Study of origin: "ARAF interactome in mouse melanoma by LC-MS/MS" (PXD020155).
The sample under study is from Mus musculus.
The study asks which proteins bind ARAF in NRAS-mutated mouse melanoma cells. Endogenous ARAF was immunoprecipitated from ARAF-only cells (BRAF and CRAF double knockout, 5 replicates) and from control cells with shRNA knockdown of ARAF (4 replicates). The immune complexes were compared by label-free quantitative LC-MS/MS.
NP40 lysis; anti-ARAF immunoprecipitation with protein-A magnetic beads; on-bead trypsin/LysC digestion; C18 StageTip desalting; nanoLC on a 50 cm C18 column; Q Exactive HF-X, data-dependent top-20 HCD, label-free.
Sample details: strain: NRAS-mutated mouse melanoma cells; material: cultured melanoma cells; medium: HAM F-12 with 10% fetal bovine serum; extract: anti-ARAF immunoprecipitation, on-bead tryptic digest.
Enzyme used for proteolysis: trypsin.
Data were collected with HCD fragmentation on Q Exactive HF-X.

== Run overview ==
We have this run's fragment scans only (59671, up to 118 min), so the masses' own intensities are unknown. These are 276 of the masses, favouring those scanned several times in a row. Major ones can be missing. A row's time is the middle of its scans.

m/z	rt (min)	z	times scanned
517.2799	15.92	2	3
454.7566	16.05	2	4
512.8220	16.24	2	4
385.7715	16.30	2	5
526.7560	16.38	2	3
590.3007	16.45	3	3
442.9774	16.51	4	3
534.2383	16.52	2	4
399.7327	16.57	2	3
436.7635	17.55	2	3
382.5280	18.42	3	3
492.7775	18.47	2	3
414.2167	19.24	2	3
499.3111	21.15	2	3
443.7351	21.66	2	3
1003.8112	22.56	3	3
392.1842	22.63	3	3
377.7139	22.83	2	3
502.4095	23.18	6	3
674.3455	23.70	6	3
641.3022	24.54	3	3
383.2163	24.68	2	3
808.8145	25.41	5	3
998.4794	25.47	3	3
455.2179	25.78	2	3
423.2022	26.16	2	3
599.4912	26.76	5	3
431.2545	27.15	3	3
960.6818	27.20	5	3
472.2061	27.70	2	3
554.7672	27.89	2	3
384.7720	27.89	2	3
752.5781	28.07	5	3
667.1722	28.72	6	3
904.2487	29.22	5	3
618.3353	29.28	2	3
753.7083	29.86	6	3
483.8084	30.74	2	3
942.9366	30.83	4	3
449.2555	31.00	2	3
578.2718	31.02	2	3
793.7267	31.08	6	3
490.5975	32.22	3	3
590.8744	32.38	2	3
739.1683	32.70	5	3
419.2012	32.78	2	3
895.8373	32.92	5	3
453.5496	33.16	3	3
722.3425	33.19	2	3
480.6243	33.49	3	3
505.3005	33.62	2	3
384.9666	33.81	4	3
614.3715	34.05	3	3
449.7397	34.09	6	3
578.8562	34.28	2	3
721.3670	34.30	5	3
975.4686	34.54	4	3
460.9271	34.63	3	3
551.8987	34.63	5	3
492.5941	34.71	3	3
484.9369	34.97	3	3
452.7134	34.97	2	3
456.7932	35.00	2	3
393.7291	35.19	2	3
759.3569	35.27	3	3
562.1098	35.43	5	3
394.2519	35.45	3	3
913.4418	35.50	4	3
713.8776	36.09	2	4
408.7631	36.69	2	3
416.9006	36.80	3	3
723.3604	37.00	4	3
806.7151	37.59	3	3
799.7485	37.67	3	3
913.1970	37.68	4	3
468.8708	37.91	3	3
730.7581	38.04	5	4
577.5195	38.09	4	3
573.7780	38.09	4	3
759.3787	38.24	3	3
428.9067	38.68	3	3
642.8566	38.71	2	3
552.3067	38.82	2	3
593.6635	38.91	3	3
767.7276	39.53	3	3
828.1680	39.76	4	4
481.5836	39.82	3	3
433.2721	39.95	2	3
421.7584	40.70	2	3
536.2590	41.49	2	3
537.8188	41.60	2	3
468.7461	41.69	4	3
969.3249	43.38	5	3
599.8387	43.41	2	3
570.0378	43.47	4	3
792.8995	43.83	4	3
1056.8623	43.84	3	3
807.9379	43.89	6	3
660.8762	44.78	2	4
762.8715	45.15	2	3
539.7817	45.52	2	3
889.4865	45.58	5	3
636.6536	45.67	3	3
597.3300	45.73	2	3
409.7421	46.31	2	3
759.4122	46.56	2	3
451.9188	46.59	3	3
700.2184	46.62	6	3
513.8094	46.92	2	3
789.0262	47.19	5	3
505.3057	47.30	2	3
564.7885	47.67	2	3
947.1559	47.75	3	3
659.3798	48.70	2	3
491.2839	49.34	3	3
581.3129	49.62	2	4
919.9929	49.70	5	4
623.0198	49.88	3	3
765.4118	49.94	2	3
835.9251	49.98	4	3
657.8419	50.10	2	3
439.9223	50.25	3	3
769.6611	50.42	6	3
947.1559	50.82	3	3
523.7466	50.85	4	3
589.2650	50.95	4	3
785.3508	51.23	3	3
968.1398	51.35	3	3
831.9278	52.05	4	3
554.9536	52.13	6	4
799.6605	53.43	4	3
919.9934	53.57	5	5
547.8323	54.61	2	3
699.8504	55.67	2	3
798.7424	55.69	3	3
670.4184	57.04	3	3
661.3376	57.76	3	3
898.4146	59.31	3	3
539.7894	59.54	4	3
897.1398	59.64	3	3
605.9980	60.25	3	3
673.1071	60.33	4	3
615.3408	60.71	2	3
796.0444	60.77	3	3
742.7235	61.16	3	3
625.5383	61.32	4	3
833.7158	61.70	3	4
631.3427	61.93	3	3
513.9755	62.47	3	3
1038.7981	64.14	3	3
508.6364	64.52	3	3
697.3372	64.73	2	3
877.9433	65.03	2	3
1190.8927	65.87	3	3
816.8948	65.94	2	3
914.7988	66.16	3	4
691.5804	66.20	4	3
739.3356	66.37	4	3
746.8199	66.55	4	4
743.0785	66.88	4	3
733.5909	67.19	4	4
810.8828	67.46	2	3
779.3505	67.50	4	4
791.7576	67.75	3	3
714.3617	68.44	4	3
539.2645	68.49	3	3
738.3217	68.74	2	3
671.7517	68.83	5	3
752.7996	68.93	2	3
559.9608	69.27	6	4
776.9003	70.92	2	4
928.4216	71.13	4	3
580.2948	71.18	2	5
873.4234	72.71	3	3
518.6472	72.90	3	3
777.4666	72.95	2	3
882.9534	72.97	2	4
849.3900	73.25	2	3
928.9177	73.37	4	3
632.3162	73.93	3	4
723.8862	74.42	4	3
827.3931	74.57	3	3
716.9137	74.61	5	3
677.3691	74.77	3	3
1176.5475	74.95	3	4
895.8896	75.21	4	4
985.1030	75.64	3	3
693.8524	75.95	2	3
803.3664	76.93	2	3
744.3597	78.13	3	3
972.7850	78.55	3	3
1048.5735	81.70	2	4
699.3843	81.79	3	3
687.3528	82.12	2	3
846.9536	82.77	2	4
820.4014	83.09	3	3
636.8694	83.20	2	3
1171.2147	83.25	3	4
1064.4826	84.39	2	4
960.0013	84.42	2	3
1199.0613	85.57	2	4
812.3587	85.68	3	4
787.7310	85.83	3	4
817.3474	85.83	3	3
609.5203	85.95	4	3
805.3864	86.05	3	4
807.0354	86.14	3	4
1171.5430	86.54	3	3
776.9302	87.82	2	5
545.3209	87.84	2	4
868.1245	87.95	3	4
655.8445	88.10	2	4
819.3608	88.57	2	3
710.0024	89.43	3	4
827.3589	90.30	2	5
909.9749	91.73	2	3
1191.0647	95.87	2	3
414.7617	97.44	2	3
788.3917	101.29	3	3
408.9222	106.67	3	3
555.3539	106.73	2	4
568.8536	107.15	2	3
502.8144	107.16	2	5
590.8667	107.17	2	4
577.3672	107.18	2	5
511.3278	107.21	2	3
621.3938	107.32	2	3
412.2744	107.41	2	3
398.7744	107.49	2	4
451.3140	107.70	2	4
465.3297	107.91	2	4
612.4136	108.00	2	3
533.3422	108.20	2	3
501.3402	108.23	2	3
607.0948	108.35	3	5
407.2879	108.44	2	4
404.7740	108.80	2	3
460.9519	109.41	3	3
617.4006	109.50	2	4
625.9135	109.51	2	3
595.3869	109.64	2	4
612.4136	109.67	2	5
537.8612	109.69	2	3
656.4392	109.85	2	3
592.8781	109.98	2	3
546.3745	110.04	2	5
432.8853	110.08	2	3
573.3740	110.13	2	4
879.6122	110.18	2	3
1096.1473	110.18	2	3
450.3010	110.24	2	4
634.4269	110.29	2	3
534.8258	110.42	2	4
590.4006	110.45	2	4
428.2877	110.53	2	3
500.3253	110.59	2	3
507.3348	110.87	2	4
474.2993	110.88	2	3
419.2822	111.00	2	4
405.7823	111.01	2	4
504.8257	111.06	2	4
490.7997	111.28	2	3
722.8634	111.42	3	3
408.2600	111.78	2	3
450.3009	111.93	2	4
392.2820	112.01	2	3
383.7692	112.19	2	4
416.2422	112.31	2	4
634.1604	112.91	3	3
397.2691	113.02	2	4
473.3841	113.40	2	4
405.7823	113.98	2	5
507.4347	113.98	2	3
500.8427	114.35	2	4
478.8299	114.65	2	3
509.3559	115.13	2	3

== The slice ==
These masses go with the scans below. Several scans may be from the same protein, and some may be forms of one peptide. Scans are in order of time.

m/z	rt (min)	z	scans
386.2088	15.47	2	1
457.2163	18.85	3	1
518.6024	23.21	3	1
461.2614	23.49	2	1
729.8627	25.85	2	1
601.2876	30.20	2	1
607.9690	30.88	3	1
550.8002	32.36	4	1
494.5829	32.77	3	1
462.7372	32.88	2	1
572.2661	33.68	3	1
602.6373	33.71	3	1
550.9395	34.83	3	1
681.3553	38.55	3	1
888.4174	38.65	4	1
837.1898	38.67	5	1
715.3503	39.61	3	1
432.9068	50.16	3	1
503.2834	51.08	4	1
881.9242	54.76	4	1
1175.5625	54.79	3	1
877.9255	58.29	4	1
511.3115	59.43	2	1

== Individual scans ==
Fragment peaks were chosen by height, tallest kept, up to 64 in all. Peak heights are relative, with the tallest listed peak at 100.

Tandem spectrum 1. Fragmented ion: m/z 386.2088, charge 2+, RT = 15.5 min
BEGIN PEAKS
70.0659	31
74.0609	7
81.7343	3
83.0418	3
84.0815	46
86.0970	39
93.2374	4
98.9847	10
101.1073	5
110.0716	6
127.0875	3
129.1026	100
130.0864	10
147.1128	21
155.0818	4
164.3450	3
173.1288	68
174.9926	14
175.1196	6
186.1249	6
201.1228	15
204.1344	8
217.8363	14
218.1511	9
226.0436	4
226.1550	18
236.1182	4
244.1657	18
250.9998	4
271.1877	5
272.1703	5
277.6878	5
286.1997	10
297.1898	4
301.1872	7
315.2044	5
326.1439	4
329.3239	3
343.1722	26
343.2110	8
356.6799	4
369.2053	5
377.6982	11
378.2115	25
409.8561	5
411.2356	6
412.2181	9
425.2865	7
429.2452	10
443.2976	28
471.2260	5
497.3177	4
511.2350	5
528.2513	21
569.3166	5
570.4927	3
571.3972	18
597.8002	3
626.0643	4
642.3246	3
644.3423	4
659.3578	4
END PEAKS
Putative peptide: RADQGPK (95%)
From: Eukaryotic translation initiation factor 4 gamma 3 (Eif4g3, Q80XI3) (or a close relative)
Fragment ions: 147.1128 y1; 244.1657 y2; 301.1872 y3; 429.2452 y4; 343.1722 b3; 471.2260 b4; 236.1182 b4++; 528.2513 b5; 129.1026 y1-H2O; 130.0864 y1-NH3; 226.1550 y2-H2O; 411.2356 y4-H2O; 412.2181 y4-NH3; 326.1439 b3-NH3; 377.6982 parent-NH3++; 70.0659 imm P; 84.0815 imm K-NH3; 101.1073 imm K

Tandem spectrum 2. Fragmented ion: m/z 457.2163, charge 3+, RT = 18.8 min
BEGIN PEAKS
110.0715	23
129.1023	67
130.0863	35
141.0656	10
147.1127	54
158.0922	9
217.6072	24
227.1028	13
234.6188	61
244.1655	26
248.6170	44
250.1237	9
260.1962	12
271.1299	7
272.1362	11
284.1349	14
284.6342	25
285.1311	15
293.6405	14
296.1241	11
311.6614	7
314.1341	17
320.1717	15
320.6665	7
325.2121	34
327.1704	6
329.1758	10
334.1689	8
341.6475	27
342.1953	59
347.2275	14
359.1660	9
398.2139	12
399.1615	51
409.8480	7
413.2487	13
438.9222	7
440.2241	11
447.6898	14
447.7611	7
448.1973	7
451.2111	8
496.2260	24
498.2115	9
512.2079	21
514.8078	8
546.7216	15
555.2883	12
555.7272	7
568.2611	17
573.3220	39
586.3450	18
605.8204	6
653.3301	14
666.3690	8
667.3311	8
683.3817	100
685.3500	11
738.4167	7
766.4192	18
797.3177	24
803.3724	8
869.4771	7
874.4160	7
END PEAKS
Putative peptide: RDSHADDPESIK (99%)
From: Eukaryotic translation initiation factor 4 gamma 3 (Eif4g3, Q80XI3)
Fragment ions: 147.1127 y1; 260.1962 y2; 347.2275 y3; 573.3220 y5; 803.3724 y7; 874.4160 y8; 272.1362 b2; 359.1660 b3; 496.2260 b4; 248.6170 b4++; 284.1349 b5++; 341.6475 b6++; 797.3177 b7; 399.1615 b7++; 447.6898 b8++; 512.2079 b9++; 555.7272 b10++; 129.1023 y1-H2O; 130.0863 y1-NH3; 546.7216 b10-H2O++; 451.2111 parent-H2O+++; 296.1241 int. PES-H2O; 314.1341 int. PES; 110.0715 imm H

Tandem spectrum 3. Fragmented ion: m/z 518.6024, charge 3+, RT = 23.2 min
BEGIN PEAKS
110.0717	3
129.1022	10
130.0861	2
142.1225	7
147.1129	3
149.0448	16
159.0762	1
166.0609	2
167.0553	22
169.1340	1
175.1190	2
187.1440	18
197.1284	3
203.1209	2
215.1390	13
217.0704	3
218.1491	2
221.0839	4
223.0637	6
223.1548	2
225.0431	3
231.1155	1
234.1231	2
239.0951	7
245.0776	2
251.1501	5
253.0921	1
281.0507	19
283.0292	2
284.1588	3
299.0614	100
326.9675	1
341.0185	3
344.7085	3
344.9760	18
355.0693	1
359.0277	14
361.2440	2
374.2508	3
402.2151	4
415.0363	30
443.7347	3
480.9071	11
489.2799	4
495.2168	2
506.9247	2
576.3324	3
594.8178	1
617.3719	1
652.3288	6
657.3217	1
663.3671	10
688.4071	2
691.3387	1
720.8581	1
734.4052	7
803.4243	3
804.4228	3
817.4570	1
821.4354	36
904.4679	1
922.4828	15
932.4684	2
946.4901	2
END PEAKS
Putative peptide: LHDELEEAKDKAR (90%)
From: Eukaryotic translation initiation factor 4 gamma 3 (Eif4g3, Q80XI3)
Fragment ions: 175.1190 y1; 374.2508 y3; 489.2799 y4; 617.3719 y5; 688.4071 y6; 344.7085 y6++; 817.4570 y7; 946.4901 y8; 594.8178 y10++; 652.3288 y11++; 720.8581 y12++; 480.9071 y12+++; 251.1501 b2; 495.2168 b4; 223.1548 a2; 110.0717 imm H
Likely interfering peptide: ITSASSQTLK [z=2] - 147.1129 y1; 215.1390 b2; 361.2440 y3; 576.3324 y5; 663.3671 y6; 734.4052 y7; 821.4354 y8; 922.4828 y9

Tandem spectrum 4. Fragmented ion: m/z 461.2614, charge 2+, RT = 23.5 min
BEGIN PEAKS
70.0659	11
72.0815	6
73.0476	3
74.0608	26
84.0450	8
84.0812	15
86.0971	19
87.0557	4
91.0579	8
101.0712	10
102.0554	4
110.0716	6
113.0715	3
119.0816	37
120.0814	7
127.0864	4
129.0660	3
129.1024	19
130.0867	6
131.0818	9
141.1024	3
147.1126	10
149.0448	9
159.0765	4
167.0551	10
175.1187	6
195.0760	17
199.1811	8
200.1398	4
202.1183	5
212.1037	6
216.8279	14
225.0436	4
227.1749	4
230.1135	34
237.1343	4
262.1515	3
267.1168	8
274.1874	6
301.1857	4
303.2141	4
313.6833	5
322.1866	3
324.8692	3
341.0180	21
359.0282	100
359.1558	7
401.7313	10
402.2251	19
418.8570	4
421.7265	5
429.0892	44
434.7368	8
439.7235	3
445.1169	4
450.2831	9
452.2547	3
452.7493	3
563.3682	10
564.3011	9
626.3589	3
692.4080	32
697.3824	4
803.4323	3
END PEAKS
Putative peptide: TQELFRK (99%)
From: Eukaryotic translation initiation factor 4 gamma 3 (Eif4g3, Q80XI3)
Fragment ions: 147.1126 y1; 303.2141 y2; 450.2831 y3; 563.3682 y4; 692.4080 y5; 230.1135 b2; 359.1558 b3; 129.1024 y1-H2O; 130.0867 y1-NH3; 401.7313 y6-H2O++; 402.2251 y6-NH3++; 212.1037 b2-H2O; 74.0608 a1; 202.1183 a2; 452.2547 parent-H2O++; 452.7493 parent-NH3++; 84.0450 imm E-H2O; 84.0812 imm K-NH3; 86.0971 imm L/I; 101.0712 imm Q; 102.0554 imm E; 120.0814 imm F

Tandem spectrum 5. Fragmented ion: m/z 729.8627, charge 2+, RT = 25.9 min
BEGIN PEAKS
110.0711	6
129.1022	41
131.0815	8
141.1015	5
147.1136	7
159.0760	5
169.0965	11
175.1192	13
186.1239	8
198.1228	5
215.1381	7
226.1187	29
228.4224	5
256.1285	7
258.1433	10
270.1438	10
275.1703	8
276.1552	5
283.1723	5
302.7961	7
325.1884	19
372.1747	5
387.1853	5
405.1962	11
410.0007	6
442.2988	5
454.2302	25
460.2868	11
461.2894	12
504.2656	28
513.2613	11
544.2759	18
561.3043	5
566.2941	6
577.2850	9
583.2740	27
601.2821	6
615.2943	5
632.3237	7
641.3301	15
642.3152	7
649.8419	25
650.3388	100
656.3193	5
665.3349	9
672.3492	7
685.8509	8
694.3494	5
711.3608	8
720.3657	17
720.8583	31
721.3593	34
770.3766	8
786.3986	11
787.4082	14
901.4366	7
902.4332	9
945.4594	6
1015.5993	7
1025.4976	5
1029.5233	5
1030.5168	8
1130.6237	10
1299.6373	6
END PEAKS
Putative peptide: ELEAASAPEERTR (99%)
From: Eukaryotic translation initiation factor 4 gamma 3 (Eif4g3, Q80XI3)
Fragment ions: 175.1192 y1; 561.3043 y4; 787.4082 y6; 945.4594 y8; 544.2759 y10++; 665.3349 y12++; 372.1747 b3; 601.2821 b6; 672.3492 y5-H2O; 770.3766 y6-NH3; 583.2740 b6-H2O; 215.1381 a2; 720.8583 parent-H2O++; 721.3593 parent-NH3++; 256.1285 int. SAP

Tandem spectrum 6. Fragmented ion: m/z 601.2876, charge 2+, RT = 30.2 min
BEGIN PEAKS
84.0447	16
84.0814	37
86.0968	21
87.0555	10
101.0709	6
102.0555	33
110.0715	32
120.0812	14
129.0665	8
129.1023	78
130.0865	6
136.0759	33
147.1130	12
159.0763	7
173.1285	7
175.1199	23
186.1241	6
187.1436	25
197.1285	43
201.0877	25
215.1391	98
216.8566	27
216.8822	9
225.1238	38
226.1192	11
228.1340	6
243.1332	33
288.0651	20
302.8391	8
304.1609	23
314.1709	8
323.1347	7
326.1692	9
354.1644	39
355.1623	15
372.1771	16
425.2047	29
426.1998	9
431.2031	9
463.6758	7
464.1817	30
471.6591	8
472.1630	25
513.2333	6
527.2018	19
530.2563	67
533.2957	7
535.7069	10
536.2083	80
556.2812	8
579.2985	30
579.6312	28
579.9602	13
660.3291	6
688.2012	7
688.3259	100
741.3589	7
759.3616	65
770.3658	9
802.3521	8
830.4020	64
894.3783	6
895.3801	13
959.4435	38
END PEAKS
Relative to scan 5, this peptide measures about 257.15 Da lighter. Shared peaks include scan 5's b3 and y1. Moved by the same mass: that scan's y4 to 304.1609 (y2 here), y6 to 530.2563 (y4 here).
Putative peptide: ELEAASAPEER (99%)
From: Eukaryotic translation initiation factor 4 gamma 3 (Eif4g3, Q80XI3)
Fragment ions: 175.1199 y1; 304.1609 y2; 530.2563 y4; 688.3259 y6; 759.3616 y7; 830.4020 y8; 959.4435 y9; 243.1332 b2; 372.1771 b3; 513.2333 y4-NH3; 741.3589 y7-H2O; 225.1238 b2-H2O; 354.1644 b3-H2O; 425.2047 b4-H2O; 102.0555 a1; 215.1391 a2; 159.0763 int. AS; 201.0877 int. EA; 314.1709 int. LEA; 84.0447 imm E-H2O; 86.0968 imm L/I

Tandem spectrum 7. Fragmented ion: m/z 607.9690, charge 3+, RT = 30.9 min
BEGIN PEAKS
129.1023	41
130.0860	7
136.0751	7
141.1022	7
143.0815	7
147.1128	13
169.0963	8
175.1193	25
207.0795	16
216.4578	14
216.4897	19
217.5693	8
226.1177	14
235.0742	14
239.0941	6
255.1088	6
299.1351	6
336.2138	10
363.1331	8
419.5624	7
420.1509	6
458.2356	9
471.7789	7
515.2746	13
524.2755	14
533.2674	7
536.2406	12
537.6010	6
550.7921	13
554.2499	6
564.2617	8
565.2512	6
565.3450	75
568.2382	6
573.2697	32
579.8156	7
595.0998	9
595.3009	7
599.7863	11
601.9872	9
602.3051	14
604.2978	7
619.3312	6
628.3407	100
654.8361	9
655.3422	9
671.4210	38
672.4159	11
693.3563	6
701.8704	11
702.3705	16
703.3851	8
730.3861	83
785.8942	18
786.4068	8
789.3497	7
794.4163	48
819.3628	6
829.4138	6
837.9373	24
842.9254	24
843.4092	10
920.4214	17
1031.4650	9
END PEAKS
Putative peptide: M[+15.9949]SQGFPSERDPSALKR (99%)
From: Eukaryotic translation initiation factor 4 gamma 3 (Eif4g3, Q80XI3)
Fragment ions: 175.1193 y1; 671.4210 y6; 336.2138 y6++; 471.7789 y8++; 579.8156 y10++; 628.3407 y11++; 701.8704 y12++; 730.3861 y13++; 794.4163 y14++; 837.9373 y15++; 235.0742 b2; 363.1331 b3; 420.1509 b4; 619.3312 y11-H2O++; 693.3563 y12-NH3++; 829.4138 y15-NH3++; 299.1351 b3-CH4SO; 207.0795 a2; 702.3705 y12++ M+1

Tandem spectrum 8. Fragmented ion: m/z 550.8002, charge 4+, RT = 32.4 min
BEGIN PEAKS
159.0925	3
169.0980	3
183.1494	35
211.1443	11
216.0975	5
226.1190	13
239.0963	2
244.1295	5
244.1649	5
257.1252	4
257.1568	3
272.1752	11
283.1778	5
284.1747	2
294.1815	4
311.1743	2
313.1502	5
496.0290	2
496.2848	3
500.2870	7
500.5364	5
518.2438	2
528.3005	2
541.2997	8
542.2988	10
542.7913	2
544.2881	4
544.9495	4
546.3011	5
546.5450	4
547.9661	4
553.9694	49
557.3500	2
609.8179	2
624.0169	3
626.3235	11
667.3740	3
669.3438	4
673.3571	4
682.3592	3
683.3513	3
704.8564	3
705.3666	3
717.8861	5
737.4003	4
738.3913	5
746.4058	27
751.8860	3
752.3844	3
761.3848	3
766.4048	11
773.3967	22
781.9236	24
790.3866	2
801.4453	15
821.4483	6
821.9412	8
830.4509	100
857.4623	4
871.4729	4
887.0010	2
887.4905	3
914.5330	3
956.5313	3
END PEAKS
Putative peptide: SDKPIPAGTARPNTFLRGSSK (90%)
From: Eukaryotic translation initiation factor 4 gamma 3 (Eif4g3, Q80XI3)
Fragment ions: 667.3740 y12++; 717.8861 y13++; 746.4058 y14++; 781.9236 y15++; 830.4509 y16++; 553.9694 y16+++; 887.0010 y17++; 624.0169 y18+++; 500.2870 y19++++; 541.2997 b5; 766.4048 b8; 737.4003 y14-H2O++; 821.4483 y16-H2O++; 821.9412 y16-NH3++; 313.1502 b3-H2O; 546.3011 parent-H2O++++; 546.5450 parent-NH3++++; 169.0980 int. PA; 183.1494 int. PI-CO; 211.1443 int. PI; 216.0975 int. NT; 226.1190 int. PAG; 244.1295 int. DK; 500.5364 y19++++ M+1

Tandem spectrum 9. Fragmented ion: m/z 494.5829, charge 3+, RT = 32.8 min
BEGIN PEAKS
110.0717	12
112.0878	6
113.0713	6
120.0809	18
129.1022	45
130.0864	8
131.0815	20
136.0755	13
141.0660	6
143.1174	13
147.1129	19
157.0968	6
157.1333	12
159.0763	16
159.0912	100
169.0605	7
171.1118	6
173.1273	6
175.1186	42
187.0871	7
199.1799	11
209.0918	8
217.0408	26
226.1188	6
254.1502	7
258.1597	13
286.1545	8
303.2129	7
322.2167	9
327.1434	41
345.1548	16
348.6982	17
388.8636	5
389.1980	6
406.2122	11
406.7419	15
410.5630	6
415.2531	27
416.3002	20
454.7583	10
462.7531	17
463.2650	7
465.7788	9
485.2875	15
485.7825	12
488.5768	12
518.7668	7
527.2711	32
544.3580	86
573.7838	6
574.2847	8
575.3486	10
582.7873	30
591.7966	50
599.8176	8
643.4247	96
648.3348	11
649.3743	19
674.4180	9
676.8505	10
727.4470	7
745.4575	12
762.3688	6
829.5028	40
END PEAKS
Putative peptide: EGIEEIDRHVER (99%)
From: Pre-mRNA-splicing factor 38B (Prpf38b, Q80SY5)
Fragment ions: 175.1186 y1; 348.6982 y5++; 406.2122 y6++; 462.7531 y7++; 527.2711 y8++; 591.7966 y9++; 648.3348 y10++; 676.8505 y11++; 286.1545 y2-H2O; 518.7668 y8-NH3++; 582.7873 y9-H2O++; 169.0605 b2-H2O; 159.0763 a2; 488.5768 parent-H2O+++; 110.0717 imm H; 112.0878 imm R-NH3
Likely interfering peptide: GTWVQLKR [z=2] - 303.2129 y2; 345.1548 b3; 416.3002 y3; 544.3580 y4; 643.4247 y5; 829.5028 y6

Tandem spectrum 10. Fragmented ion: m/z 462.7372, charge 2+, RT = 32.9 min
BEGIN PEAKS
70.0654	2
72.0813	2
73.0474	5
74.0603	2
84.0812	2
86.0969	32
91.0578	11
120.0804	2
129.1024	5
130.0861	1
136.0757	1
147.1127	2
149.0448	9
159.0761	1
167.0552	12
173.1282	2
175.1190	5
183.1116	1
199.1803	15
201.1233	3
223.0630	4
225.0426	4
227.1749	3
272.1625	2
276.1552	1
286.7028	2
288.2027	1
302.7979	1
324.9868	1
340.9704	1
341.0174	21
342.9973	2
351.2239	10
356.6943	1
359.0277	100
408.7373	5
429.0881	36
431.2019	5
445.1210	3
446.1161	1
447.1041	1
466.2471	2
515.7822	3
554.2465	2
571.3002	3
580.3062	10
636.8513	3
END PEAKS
Putative peptide: TGLVYDEK (90%)
From: Protein deacetylase HDAC6 (Hdac6, Q9Z2V5)
Fragment ions: 147.1127 y1; 276.1552 y2; 554.2465 y4; 159.0761 b2; 272.1625 b3; 129.1024 y1-H2O; 130.0861 y1-NH3; 74.0603 a1; 72.0813 imm V; 84.0812 imm K-NH3; 86.0969 imm L/I; 136.0757 imm Y

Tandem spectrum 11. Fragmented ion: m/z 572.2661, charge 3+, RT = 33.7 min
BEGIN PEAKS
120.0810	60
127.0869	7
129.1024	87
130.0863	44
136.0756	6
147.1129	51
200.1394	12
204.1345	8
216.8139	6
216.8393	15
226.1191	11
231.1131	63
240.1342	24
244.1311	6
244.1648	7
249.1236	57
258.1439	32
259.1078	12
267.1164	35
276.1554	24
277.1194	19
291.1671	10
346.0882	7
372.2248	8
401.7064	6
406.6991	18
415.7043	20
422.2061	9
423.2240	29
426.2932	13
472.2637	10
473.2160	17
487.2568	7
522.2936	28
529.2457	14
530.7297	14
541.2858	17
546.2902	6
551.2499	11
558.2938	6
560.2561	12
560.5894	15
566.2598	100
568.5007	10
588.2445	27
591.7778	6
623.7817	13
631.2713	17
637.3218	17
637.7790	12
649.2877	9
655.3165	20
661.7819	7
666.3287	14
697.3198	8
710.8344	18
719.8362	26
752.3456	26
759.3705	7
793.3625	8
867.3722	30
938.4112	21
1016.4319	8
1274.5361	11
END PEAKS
Putative peptide: EFEKDKADDDVFEK (99%)
From: Eukaryotic translation initiation factor 4 gamma 3 (Eif4g3, Q80XI3)
Fragment ions: 147.1129 y1; 276.1554 y2; 423.2240 y3; 522.2936 y4; 637.3218 y5; 752.3456 y6; 867.3722 y7; 938.4112 y8; 655.3165 y11++; 719.8362 y12++; 277.1194 b2; 649.2877 b5; 129.1024 y1-H2O; 130.0863 y1-NH3; 258.1439 y2-H2O; 710.8344 y12-H2O++; 259.1078 b2-H2O; 631.2713 b5-H2O; 759.3705 b6-H2O; 415.7043 b7-H2O++; 473.2160 b8-H2O++; 530.7297 b9-H2O++; 588.2445 b10-H2O++; 637.7790 b11-H2O++; 249.1236 a2; 566.2598 parent-H2O+++; 200.1394 int. KA; 244.1311 int. KD; 346.0882 int. DDD; 372.2248 int. KDK; 120.0810 imm F

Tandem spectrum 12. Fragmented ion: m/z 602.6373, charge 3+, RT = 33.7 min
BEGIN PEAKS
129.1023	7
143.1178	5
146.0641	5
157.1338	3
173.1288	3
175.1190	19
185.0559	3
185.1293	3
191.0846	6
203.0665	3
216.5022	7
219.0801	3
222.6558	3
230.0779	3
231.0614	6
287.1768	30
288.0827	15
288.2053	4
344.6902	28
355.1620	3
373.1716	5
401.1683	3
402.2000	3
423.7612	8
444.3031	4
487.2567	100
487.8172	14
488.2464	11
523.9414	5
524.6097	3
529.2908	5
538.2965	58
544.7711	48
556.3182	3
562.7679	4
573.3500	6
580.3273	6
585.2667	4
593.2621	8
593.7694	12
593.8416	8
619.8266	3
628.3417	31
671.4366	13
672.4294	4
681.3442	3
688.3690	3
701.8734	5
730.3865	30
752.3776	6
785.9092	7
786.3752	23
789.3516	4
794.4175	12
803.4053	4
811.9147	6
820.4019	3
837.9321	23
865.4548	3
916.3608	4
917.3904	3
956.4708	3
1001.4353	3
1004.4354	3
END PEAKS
Relative to scan 7, the neutral mass is about 16.00 Da lighter. Shared peaks include scan 7's y1, y11++, y12++, y13++, y14++ and y15++. Shifted by that mass: scan 7's b2 to 219.0801.
Putative peptide: MSQGFPSERDPSALKR (90%)
From: Eukaryotic translation initiation factor 4 gamma 3 (Eif4g3, Q80XI3)
Fragment ions: 175.1190 y1; 628.3417 y11++; 701.8734 y12++; 730.3865 y13++; 487.2567 y13+++; 794.4175 y14++; 837.9321 y15++; 219.0801 b2; 619.8266 y11-NH3++; 785.9092 y14-NH3++; 191.0846 a2; 585.2667 int. PSERD

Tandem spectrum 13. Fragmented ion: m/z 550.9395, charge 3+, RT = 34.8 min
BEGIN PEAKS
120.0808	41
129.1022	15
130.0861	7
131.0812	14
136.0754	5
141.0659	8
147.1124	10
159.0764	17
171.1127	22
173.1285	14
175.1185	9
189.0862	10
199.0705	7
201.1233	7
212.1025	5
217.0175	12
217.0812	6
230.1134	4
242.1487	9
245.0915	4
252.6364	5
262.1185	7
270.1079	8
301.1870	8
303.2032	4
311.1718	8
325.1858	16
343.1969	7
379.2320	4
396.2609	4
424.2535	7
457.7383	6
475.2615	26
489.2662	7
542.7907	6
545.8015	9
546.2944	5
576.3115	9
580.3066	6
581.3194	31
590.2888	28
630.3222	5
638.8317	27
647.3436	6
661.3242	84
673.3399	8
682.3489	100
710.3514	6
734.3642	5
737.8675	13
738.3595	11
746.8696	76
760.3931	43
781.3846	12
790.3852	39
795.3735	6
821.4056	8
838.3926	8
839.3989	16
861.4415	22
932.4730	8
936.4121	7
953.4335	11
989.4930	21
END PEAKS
Putative peptide: ASESDALRSSASSLNR (99%)
From: Eukaryotic translation initiation factor 4 gamma 3 (Eif4g3, Q80XI3)
Fragment ions: 175.1185 y1; 576.3115 y5; 647.3436 y6; 821.4056 y8; 545.8015 y10++; 581.3194 y11++; 638.8317 y12++; 682.3489 y13++; 746.8696 y14++; 790.3852 y15++; 159.0764 b2; 630.3222 y6-NH3; 673.3399 y13-H2O++; 737.8675 y14-H2O++; 738.3595 y14-NH3++; 781.3846 y15-H2O++; 141.0659 b2-H2O; 270.1079 b3-H2O; 131.0812 a2; 173.1285 int. SL-CO; 189.0862 int. SE-CO; 199.0705 int. SE-H2O; 201.1233 int. SL; 217.0812 int. SE
Likely interfering peptide: LGATVADSGVGR [z=2] - 171.1127 b2; 242.1487 b3; 343.1969 b4; 475.2615 y5; 590.2888 y6; 661.3242 y7; 760.3931 y8; 861.4415 y9; 932.4730 y10; 989.4930 y11

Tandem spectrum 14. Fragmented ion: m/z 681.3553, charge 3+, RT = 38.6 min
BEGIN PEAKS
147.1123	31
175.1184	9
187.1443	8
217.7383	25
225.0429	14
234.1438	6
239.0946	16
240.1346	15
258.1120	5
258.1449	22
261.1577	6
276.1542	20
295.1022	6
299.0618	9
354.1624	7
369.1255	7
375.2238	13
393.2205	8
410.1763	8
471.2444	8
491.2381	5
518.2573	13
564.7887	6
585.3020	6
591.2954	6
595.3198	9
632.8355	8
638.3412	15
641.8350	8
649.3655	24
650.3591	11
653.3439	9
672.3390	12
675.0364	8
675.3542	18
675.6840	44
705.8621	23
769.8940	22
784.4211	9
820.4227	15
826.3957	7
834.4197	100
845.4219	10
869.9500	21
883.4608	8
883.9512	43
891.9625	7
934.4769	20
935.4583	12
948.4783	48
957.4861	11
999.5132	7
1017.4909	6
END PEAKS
Putative peptide: EELERQRVELQQEVEK (99%)
From: Transcription factor MafK (Mafk, Q61827)
Fragment ions: 147.1123 y1; 276.1542 y2; 375.2238 y3; 638.3412 y15+++; 471.2444 b7++; 585.3020 b9++; 641.8350 b10++; 705.8621 b11++; 769.8940 b12++; 834.4197 b13++; 883.9512 b14++; 948.4783 b15++; 258.1449 y2-H2O; 354.1624 b3-H2O; 632.8355 b10-H2O++; 675.3542 parent-H2O+++; 675.6840 parent-NH3+++

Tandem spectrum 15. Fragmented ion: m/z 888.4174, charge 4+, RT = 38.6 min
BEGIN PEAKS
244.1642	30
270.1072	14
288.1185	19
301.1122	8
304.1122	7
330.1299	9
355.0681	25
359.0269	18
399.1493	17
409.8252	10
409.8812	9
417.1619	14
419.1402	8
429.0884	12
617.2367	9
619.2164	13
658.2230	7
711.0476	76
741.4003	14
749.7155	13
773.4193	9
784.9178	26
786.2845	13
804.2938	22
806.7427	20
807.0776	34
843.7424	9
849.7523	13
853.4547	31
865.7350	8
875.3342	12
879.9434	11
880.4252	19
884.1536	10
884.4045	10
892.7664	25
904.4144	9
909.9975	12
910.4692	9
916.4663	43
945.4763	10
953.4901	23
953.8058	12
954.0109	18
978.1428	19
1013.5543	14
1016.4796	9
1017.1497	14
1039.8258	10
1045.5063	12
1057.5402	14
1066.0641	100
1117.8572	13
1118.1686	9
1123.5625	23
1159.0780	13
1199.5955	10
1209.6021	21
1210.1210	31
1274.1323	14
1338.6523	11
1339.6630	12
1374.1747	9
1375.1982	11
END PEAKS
Putative peptide: AESESDGQAEETADPQSLHSGRSPAPVQTATTAPK (99%)
From: Eukaryotic translation initiation factor 4 gamma 3 (Eif4g3, Q80XI3)
Fragment ions: 244.1642 y2; 1013.5543 y10; 741.4003 y15++; 784.9178 y16++; 853.4547 y17++; 909.9975 y18++; 953.4901 y19++; 1066.0641 y21++; 711.0476 y21+++; 1123.5625 y22++; 1159.0780 y23++; 1209.6021 y24++; 806.7427 y24+++; 1274.1323 y25++; 849.7523 y25+++; 1338.6523 y26++; 892.7664 y26+++; 1374.1747 y27++; 916.4663 y27+++; 978.1428 y29+++; 1016.4796 y30+++; 1045.5063 y31+++; 288.1185 b3; 417.1619 b4; 619.2164 b6; 804.2938 b8; 875.3342 b9; 1057.5402 y21-NH3++; 270.1072 b3-H2O; 399.1493 b4-H2O; 658.2230 b7-H2O; 786.2845 b8-H2O; 884.1536 parent-NH3++++; 301.1122 int. DGQ; 304.1122 int. SES; 330.1299 int. AEE; 419.1402 int. SESD; 807.0776 y24+++ M+1; 884.4045 parent-NH3++++ M+1

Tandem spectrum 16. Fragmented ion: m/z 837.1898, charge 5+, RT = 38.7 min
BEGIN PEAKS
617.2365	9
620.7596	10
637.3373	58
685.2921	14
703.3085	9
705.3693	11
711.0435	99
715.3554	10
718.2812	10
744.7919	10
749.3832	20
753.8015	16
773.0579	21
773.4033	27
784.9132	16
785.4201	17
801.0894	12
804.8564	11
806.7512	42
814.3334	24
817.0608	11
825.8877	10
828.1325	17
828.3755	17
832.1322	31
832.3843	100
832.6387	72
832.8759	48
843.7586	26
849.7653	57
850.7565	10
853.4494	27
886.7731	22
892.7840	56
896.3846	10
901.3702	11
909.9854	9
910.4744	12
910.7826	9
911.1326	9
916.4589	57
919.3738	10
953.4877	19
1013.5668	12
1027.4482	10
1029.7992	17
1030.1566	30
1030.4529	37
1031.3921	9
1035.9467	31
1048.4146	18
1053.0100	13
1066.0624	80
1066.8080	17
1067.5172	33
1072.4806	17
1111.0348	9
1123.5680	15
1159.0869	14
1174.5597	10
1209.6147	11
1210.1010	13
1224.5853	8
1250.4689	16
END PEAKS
Against scan 15, this peptide measures about 631.27 Da heavier. Recurring here: scan 15's y21+++, y22++, y23++, y24++, y24+++, y25+++, y26+++ and y27+++. Moved by the same mass: that scan's b3 to 919.3738 (b8 here), b4 to 1048.4146 (b9 here), b6 to 1250.4689 (b11 here).
Putative peptide: EMQDKAESESDGQAEETADPQSLHSGRSPAPVQTATTAPK (90%)
From: Eukaryotic translation initiation factor 4 gamma 3 (Eif4g3, Q80XI3)
Fragment ions: 1013.5668 y10; 784.9132 y16++; 853.4494 y17++; 909.9854 y18++; 953.4877 y19++; 1066.0624 y21++; 711.0435 y21+++; 1123.5680 y22++; 749.3832 y22+++; 1159.0869 y23++; 773.0579 y23+++; 1209.6147 y24++; 806.7512 y24+++; 849.7653 y25+++; 892.7840 y26+++; 916.4589 y27+++; 703.3085 b6; 919.3738 b8; 1048.4146 b9; 1250.4689 b11; 718.2812 b13++; 753.8015 b14++; 685.2921 b6-H2O; 814.3334 b7-H2O; 901.3702 b8-H2O; 1031.3921 b9-NH3; 617.2365 b11-NH3++; 744.7919 b14-H2O++; 785.4201 y16++ M+1

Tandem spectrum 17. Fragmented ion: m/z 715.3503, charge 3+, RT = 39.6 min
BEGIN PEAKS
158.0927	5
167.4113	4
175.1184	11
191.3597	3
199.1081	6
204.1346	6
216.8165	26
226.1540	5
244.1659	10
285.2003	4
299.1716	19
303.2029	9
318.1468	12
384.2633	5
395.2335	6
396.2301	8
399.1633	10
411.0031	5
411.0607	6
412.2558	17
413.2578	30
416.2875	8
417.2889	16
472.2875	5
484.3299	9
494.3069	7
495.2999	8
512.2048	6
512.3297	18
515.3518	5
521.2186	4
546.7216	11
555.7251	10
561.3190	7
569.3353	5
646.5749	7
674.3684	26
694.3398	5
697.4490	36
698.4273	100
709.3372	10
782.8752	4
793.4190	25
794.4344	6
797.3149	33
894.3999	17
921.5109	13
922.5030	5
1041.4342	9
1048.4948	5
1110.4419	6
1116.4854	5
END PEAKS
Relative to scan 2, this peptide measures about 774.40 Da heavier. The peaks in common include scan 2's b7, b7++, b9++ and b10++. Moved by the same mass: that scan's y1 to 921.5109 (y7 here).
Putative peptide: RDSHADDPESIKTQELFR (90%)
From: Eukaryotic translation initiation factor 4 gamma 3 (Eif4g3, Q80XI3)
Fragment ions: 175.1184 y1; 793.4190 y6; 921.5109 y7; 561.3190 y9++; 674.3684 y11++; 797.3149 b7; 399.1633 b7++; 512.2048 b9++; 1110.4419 b10; 555.7251 b10++; 158.0927 y1-NH3; 546.7216 b10-H2O++

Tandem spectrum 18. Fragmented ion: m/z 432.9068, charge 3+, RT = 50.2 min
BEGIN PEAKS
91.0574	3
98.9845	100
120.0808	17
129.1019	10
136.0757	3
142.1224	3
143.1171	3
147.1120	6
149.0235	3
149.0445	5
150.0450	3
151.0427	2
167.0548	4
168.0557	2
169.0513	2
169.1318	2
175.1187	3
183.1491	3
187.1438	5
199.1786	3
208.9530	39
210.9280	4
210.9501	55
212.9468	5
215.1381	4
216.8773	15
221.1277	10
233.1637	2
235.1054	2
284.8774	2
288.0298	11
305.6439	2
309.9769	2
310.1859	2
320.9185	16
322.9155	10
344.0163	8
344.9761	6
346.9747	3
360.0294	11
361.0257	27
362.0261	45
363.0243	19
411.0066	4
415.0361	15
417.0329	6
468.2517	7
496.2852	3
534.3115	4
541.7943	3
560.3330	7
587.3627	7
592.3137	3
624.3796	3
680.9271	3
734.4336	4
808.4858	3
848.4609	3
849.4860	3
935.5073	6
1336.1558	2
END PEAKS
Putative peptide: LTFSNFGNLRK (90%)
From: Liprin-beta-1 (Ppfibp1, Q8C8U0)
Fragment ions: 147.1120 y1; 587.3627 y5; 734.4336 y6; 848.4609 y7; 935.5073 y8; 468.2517 y8++; 541.7943 y9++; 592.3137 y10++; 215.1381 b2; 129.1019 y1-H2O; 187.1438 a2; 120.0808 imm F

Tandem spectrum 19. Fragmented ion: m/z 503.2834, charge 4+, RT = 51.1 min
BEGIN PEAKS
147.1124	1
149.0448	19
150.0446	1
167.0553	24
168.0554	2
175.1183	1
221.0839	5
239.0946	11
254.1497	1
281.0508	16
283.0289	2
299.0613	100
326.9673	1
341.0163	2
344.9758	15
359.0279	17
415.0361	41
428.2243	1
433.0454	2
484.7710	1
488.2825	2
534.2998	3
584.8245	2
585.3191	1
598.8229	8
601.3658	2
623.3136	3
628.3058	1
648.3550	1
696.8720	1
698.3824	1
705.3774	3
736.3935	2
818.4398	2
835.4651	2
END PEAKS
Putative peptide: IRENDARLVEVNLNNIK (90%)
From: Tropomodulin-3 (Tmod3, Q9JHJ0)
Fragment ions: 147.1124 y1; 488.2825 y4; 601.3658 y5; 628.3058 b5; 428.2243 b7++; 484.7710 b8++; 534.2998 b9++; 598.8229 b10++; 648.3550 b11++; 705.3774 b12++; 698.3824 y6-NH3

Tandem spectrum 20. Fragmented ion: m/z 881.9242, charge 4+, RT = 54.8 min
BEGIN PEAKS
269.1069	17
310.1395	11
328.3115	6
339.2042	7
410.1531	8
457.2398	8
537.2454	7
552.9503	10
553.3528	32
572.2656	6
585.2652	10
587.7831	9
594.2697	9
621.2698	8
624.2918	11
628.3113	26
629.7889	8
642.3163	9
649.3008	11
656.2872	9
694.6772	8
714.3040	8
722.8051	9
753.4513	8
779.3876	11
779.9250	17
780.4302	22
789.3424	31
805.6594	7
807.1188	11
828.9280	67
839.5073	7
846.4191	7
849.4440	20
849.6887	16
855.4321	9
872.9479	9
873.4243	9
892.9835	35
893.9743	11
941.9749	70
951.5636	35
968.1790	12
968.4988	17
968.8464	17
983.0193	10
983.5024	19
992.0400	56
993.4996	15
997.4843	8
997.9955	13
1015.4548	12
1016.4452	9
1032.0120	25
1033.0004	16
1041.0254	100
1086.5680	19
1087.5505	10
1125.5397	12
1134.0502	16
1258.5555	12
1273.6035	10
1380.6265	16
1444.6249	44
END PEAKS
Putative peptide: KEQAGQM[+15.9949]PETAAGEPTPEPPRTSS[+79.9663]PTSLPPLAR (60%); else KEQAGQM[+15.9949]PETAAGEPTPEPPRTS[+79.9663]SPTSLPPLAR (20%); else KEQAGQM[+15.9949]PETAAGEPTPEPPRT[+79.9663]SSPTSLPPLAR (5%)
Positional isomers that this scan does not fully resolve.
From: Eukaryotic translation initiation factor 4 gamma 3 (Eif4g3, Q80XI3)
Fragment ions under the best match: 553.3528 y5; 753.4513 y7; 951.5636 y9; 828.9280 y15++; 552.9503 y15+++; 941.9749 y17++; 628.3113 y17+++; 1041.0254 y19++; 1134.0502 y21++; 457.2398 b4; 642.3163 b6; 789.3424 b7; 1015.4548 b9; 594.2697 b11++; 1258.5555 b12; 629.7889 b12++; 1444.6249 b14; 779.9250 y15-H3PO4++; 892.9835 y17-H3PO4++; 983.5024 y18-H2O++; 992.0400 y19-H3PO4++; 1032.0120 y19-H2O++; 1125.5397 y21-NH3++; 585.2652 b11-H2O++; 621.2698 b12-NH3++; 649.3008 b13-H2O++; 1380.6265 b14-CH4SO; 714.3040 b14-NH3++; 780.4302 y15-H3PO4++ M+1

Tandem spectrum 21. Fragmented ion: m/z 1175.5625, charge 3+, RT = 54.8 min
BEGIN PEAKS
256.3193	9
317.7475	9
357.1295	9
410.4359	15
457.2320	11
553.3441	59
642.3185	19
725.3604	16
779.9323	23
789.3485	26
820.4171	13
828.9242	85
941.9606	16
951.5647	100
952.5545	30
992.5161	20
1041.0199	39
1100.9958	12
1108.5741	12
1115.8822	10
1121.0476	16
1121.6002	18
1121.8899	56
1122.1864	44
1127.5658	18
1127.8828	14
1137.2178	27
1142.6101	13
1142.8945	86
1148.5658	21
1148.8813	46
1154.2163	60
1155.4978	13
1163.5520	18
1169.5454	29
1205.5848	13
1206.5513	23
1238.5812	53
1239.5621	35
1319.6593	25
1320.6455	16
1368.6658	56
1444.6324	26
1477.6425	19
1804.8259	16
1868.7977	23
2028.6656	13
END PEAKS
Putative peptide: KEQAGQM[+15.9949]PETAAGEPTPEPPRTSS[+79.9663]PTSLPPLAR (85%)
From: Eukaryotic translation initiation factor 4 gamma 3 (Eif4g3, Q80XI3)
Fragment ions: 553.3441 y5; 951.5647 y9; 1205.5848 y11; 828.9242 y15++; 941.9606 y17++; 992.5161 y18++; 1041.0199 y19++; 1368.6658 y26++; 457.2320 b4; 642.3185 b6; 789.3485 b7; 1444.6324 b14; 1868.7977 b18; 779.9323 y15-H3PO4++; 820.4171 y15-NH3++; 1319.6593 y26-H3PO4++; 725.3604 b7-CH4SO; 1804.8259 b18-CH4SO; 1238.5812 b24-H3PO4++; 1477.6425 b28-H2O++; 1142.8945 parent-H3PO4+++; 1169.5454 parent-H2O+++

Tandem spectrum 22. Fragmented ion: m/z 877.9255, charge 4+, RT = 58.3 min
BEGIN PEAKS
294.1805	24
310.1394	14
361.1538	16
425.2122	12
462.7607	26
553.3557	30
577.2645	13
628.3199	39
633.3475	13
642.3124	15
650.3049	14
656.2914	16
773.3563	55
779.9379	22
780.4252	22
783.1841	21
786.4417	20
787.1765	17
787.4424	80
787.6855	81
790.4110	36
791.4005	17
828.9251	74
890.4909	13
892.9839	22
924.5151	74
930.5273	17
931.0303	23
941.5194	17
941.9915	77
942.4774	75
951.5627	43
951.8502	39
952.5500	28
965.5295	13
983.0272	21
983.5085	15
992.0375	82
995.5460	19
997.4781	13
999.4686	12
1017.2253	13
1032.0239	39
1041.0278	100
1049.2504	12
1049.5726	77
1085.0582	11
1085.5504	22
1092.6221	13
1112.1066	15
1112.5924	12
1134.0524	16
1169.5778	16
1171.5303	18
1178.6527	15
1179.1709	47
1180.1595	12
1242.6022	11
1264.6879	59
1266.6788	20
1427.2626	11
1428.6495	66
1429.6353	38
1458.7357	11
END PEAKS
Compared with scan 21, the neutral mass is about 15.99 Da lighter. Recurring here: that scan's b6, y5, y9, y15++ and y19++. Shifted by that mass: scan 21's b7 to 773.3563, b14 to 1428.6495.
Putative peptide: KEQAGQMPETAAGEPTPEPPRTSS[+79.9663]PTSLPPLAR (70%); else KEQAGQMPETAAGEPTPEPPRTS[+79.9663]SPTSLPPLAR (10%); else KEQAGQMPETAAGEPTPEPPRT[+79.9663]SSPTSLPPLAR (5%)
Positional isomers that this scan does not fully resolve.
From: Eukaryotic translation initiation factor 4 gamma 3 (Eif4g3, Q80XI3)
Fragment ions under the best match: 553.3557 y5; 951.5627 y9; 828.9251 y15++; 941.9915 y17++; 628.3199 y17+++; 1041.0278 y19++; 1134.0524 y21++; 1169.5778 y22++; 642.3124 b6; 773.3563 b7; 999.4686 b9; 1171.5303 b11; 1242.6022 b12; 650.3049 b13++; 1428.6495 b14; 779.9379 y15-H3PO4++; 892.9839 y17-H3PO4++; 983.5085 y18-H2O++; 992.0375 y19-H3PO4++; 1032.0239 y19-H2O++; 1085.0582 y21-H3PO4++; 577.2645 b11-H2O++; 1085.5504 y21-H3PO4++ M+1

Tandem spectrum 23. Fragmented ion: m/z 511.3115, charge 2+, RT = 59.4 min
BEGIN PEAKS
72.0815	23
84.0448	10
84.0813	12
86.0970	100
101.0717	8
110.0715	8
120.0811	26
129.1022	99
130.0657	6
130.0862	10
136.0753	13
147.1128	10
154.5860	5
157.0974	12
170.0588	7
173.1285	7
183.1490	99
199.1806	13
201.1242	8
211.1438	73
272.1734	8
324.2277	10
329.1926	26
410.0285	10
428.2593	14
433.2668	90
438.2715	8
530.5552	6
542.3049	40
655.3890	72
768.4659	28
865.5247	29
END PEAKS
Putative peptide: GVPLLNVGPR (99%)
From: Eukaryotic translation initiation factor 4 gamma 3 (Eif4g3, Q80XI3)
Fragment ions: 272.1734 y2; 329.1926 y3; 428.2593 y4; 542.3049 y5; 655.3890 y6; 768.4659 y7; 865.5247 y8; 433.2668 y8++; 157.0974 b2; 129.1022 a2; 183.1490 int. PL-CO; 211.1438 int. PL; 324.2277 int. PLL; 438.2715 int. PLLN; 72.0815 imm V; 86.0970 imm L/I

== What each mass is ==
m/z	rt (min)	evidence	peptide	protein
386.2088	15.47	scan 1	RADQGPK	Eif4g3 (or a close relative)
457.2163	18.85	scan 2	RDSHADDPESIK	Eif4g3
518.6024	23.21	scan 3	LHDELEEAKDKAR	Eif4g3
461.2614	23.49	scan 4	TQELFRK	Eif4g3
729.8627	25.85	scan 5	ELEAASAPEERTR	Eif4g3
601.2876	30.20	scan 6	ELEAASAPEER	Eif4g3
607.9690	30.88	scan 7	M[+15.9949]SQGFPSERDPSALKR	Eif4g3
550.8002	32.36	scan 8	SDKPIPAGTARPNTFLRGSSK	Eif4g3
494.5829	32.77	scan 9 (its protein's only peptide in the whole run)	EGIEEIDRHVER	Prpf38b (rests on one peptide)
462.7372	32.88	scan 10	TGLVYDEK	Hdac6
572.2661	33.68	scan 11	EFEKDKADDDVFEK	Eif4g3
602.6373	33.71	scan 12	MSQGFPSERDPSALKR	Eif4g3
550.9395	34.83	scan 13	ASESDALRSSASSLNR	Eif4g3
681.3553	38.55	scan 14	EELERQRVELQQEVEK	Mafk
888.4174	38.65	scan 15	AESESDGQAEETADPQSLHSGRSPAPVQTATTAPK	Eif4g3
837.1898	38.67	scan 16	EMQDKAESESDGQAEETADPQSLHSGRSPAPVQTATTAPK	Eif4g3
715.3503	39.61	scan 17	RDSHADDPESIKTQELFR	Eif4g3
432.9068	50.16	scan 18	LTFSNFGNLRK	Ppfibp1
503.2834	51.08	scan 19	IRENDARLVEVNLNNIK	Tmod3
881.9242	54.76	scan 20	KEQAGQM[+15.9949]PETAAGEPTPEPPRTSS[+79.9663]PTSLPPLAR (site uncertain)	Eif4g3
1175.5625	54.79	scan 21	KEQAGQM[+15.9949]PETAAGEPTPEPPRTSS[+79.9663]PTSLPPLAR	Eif4g3
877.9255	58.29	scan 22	KEQAGQMPETAAGEPTPEPPRTSS[+79.9663]PTSLPPLAR (site uncertain)	Eif4g3
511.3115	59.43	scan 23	GVPLLNVGPR	Eif4g3

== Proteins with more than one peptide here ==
- Scans 1, 2, 3, 4, 5, 6, 7, 8, 11, 12, 13, 15, 16, 17, 20, 21, 22 and 23: 15 peptides of Eukaryotic translation initiation factor 4 gamma 3 (Eif4g3, Q80XI3). These scans cover residues 244-276, 463-502, 543-558, 688-697, 734-752, 839-852, 856-881, 983-989, 1080-1095 and 1132-1152 of its 1579 residues. 1 of the peptides could also come from a close relative.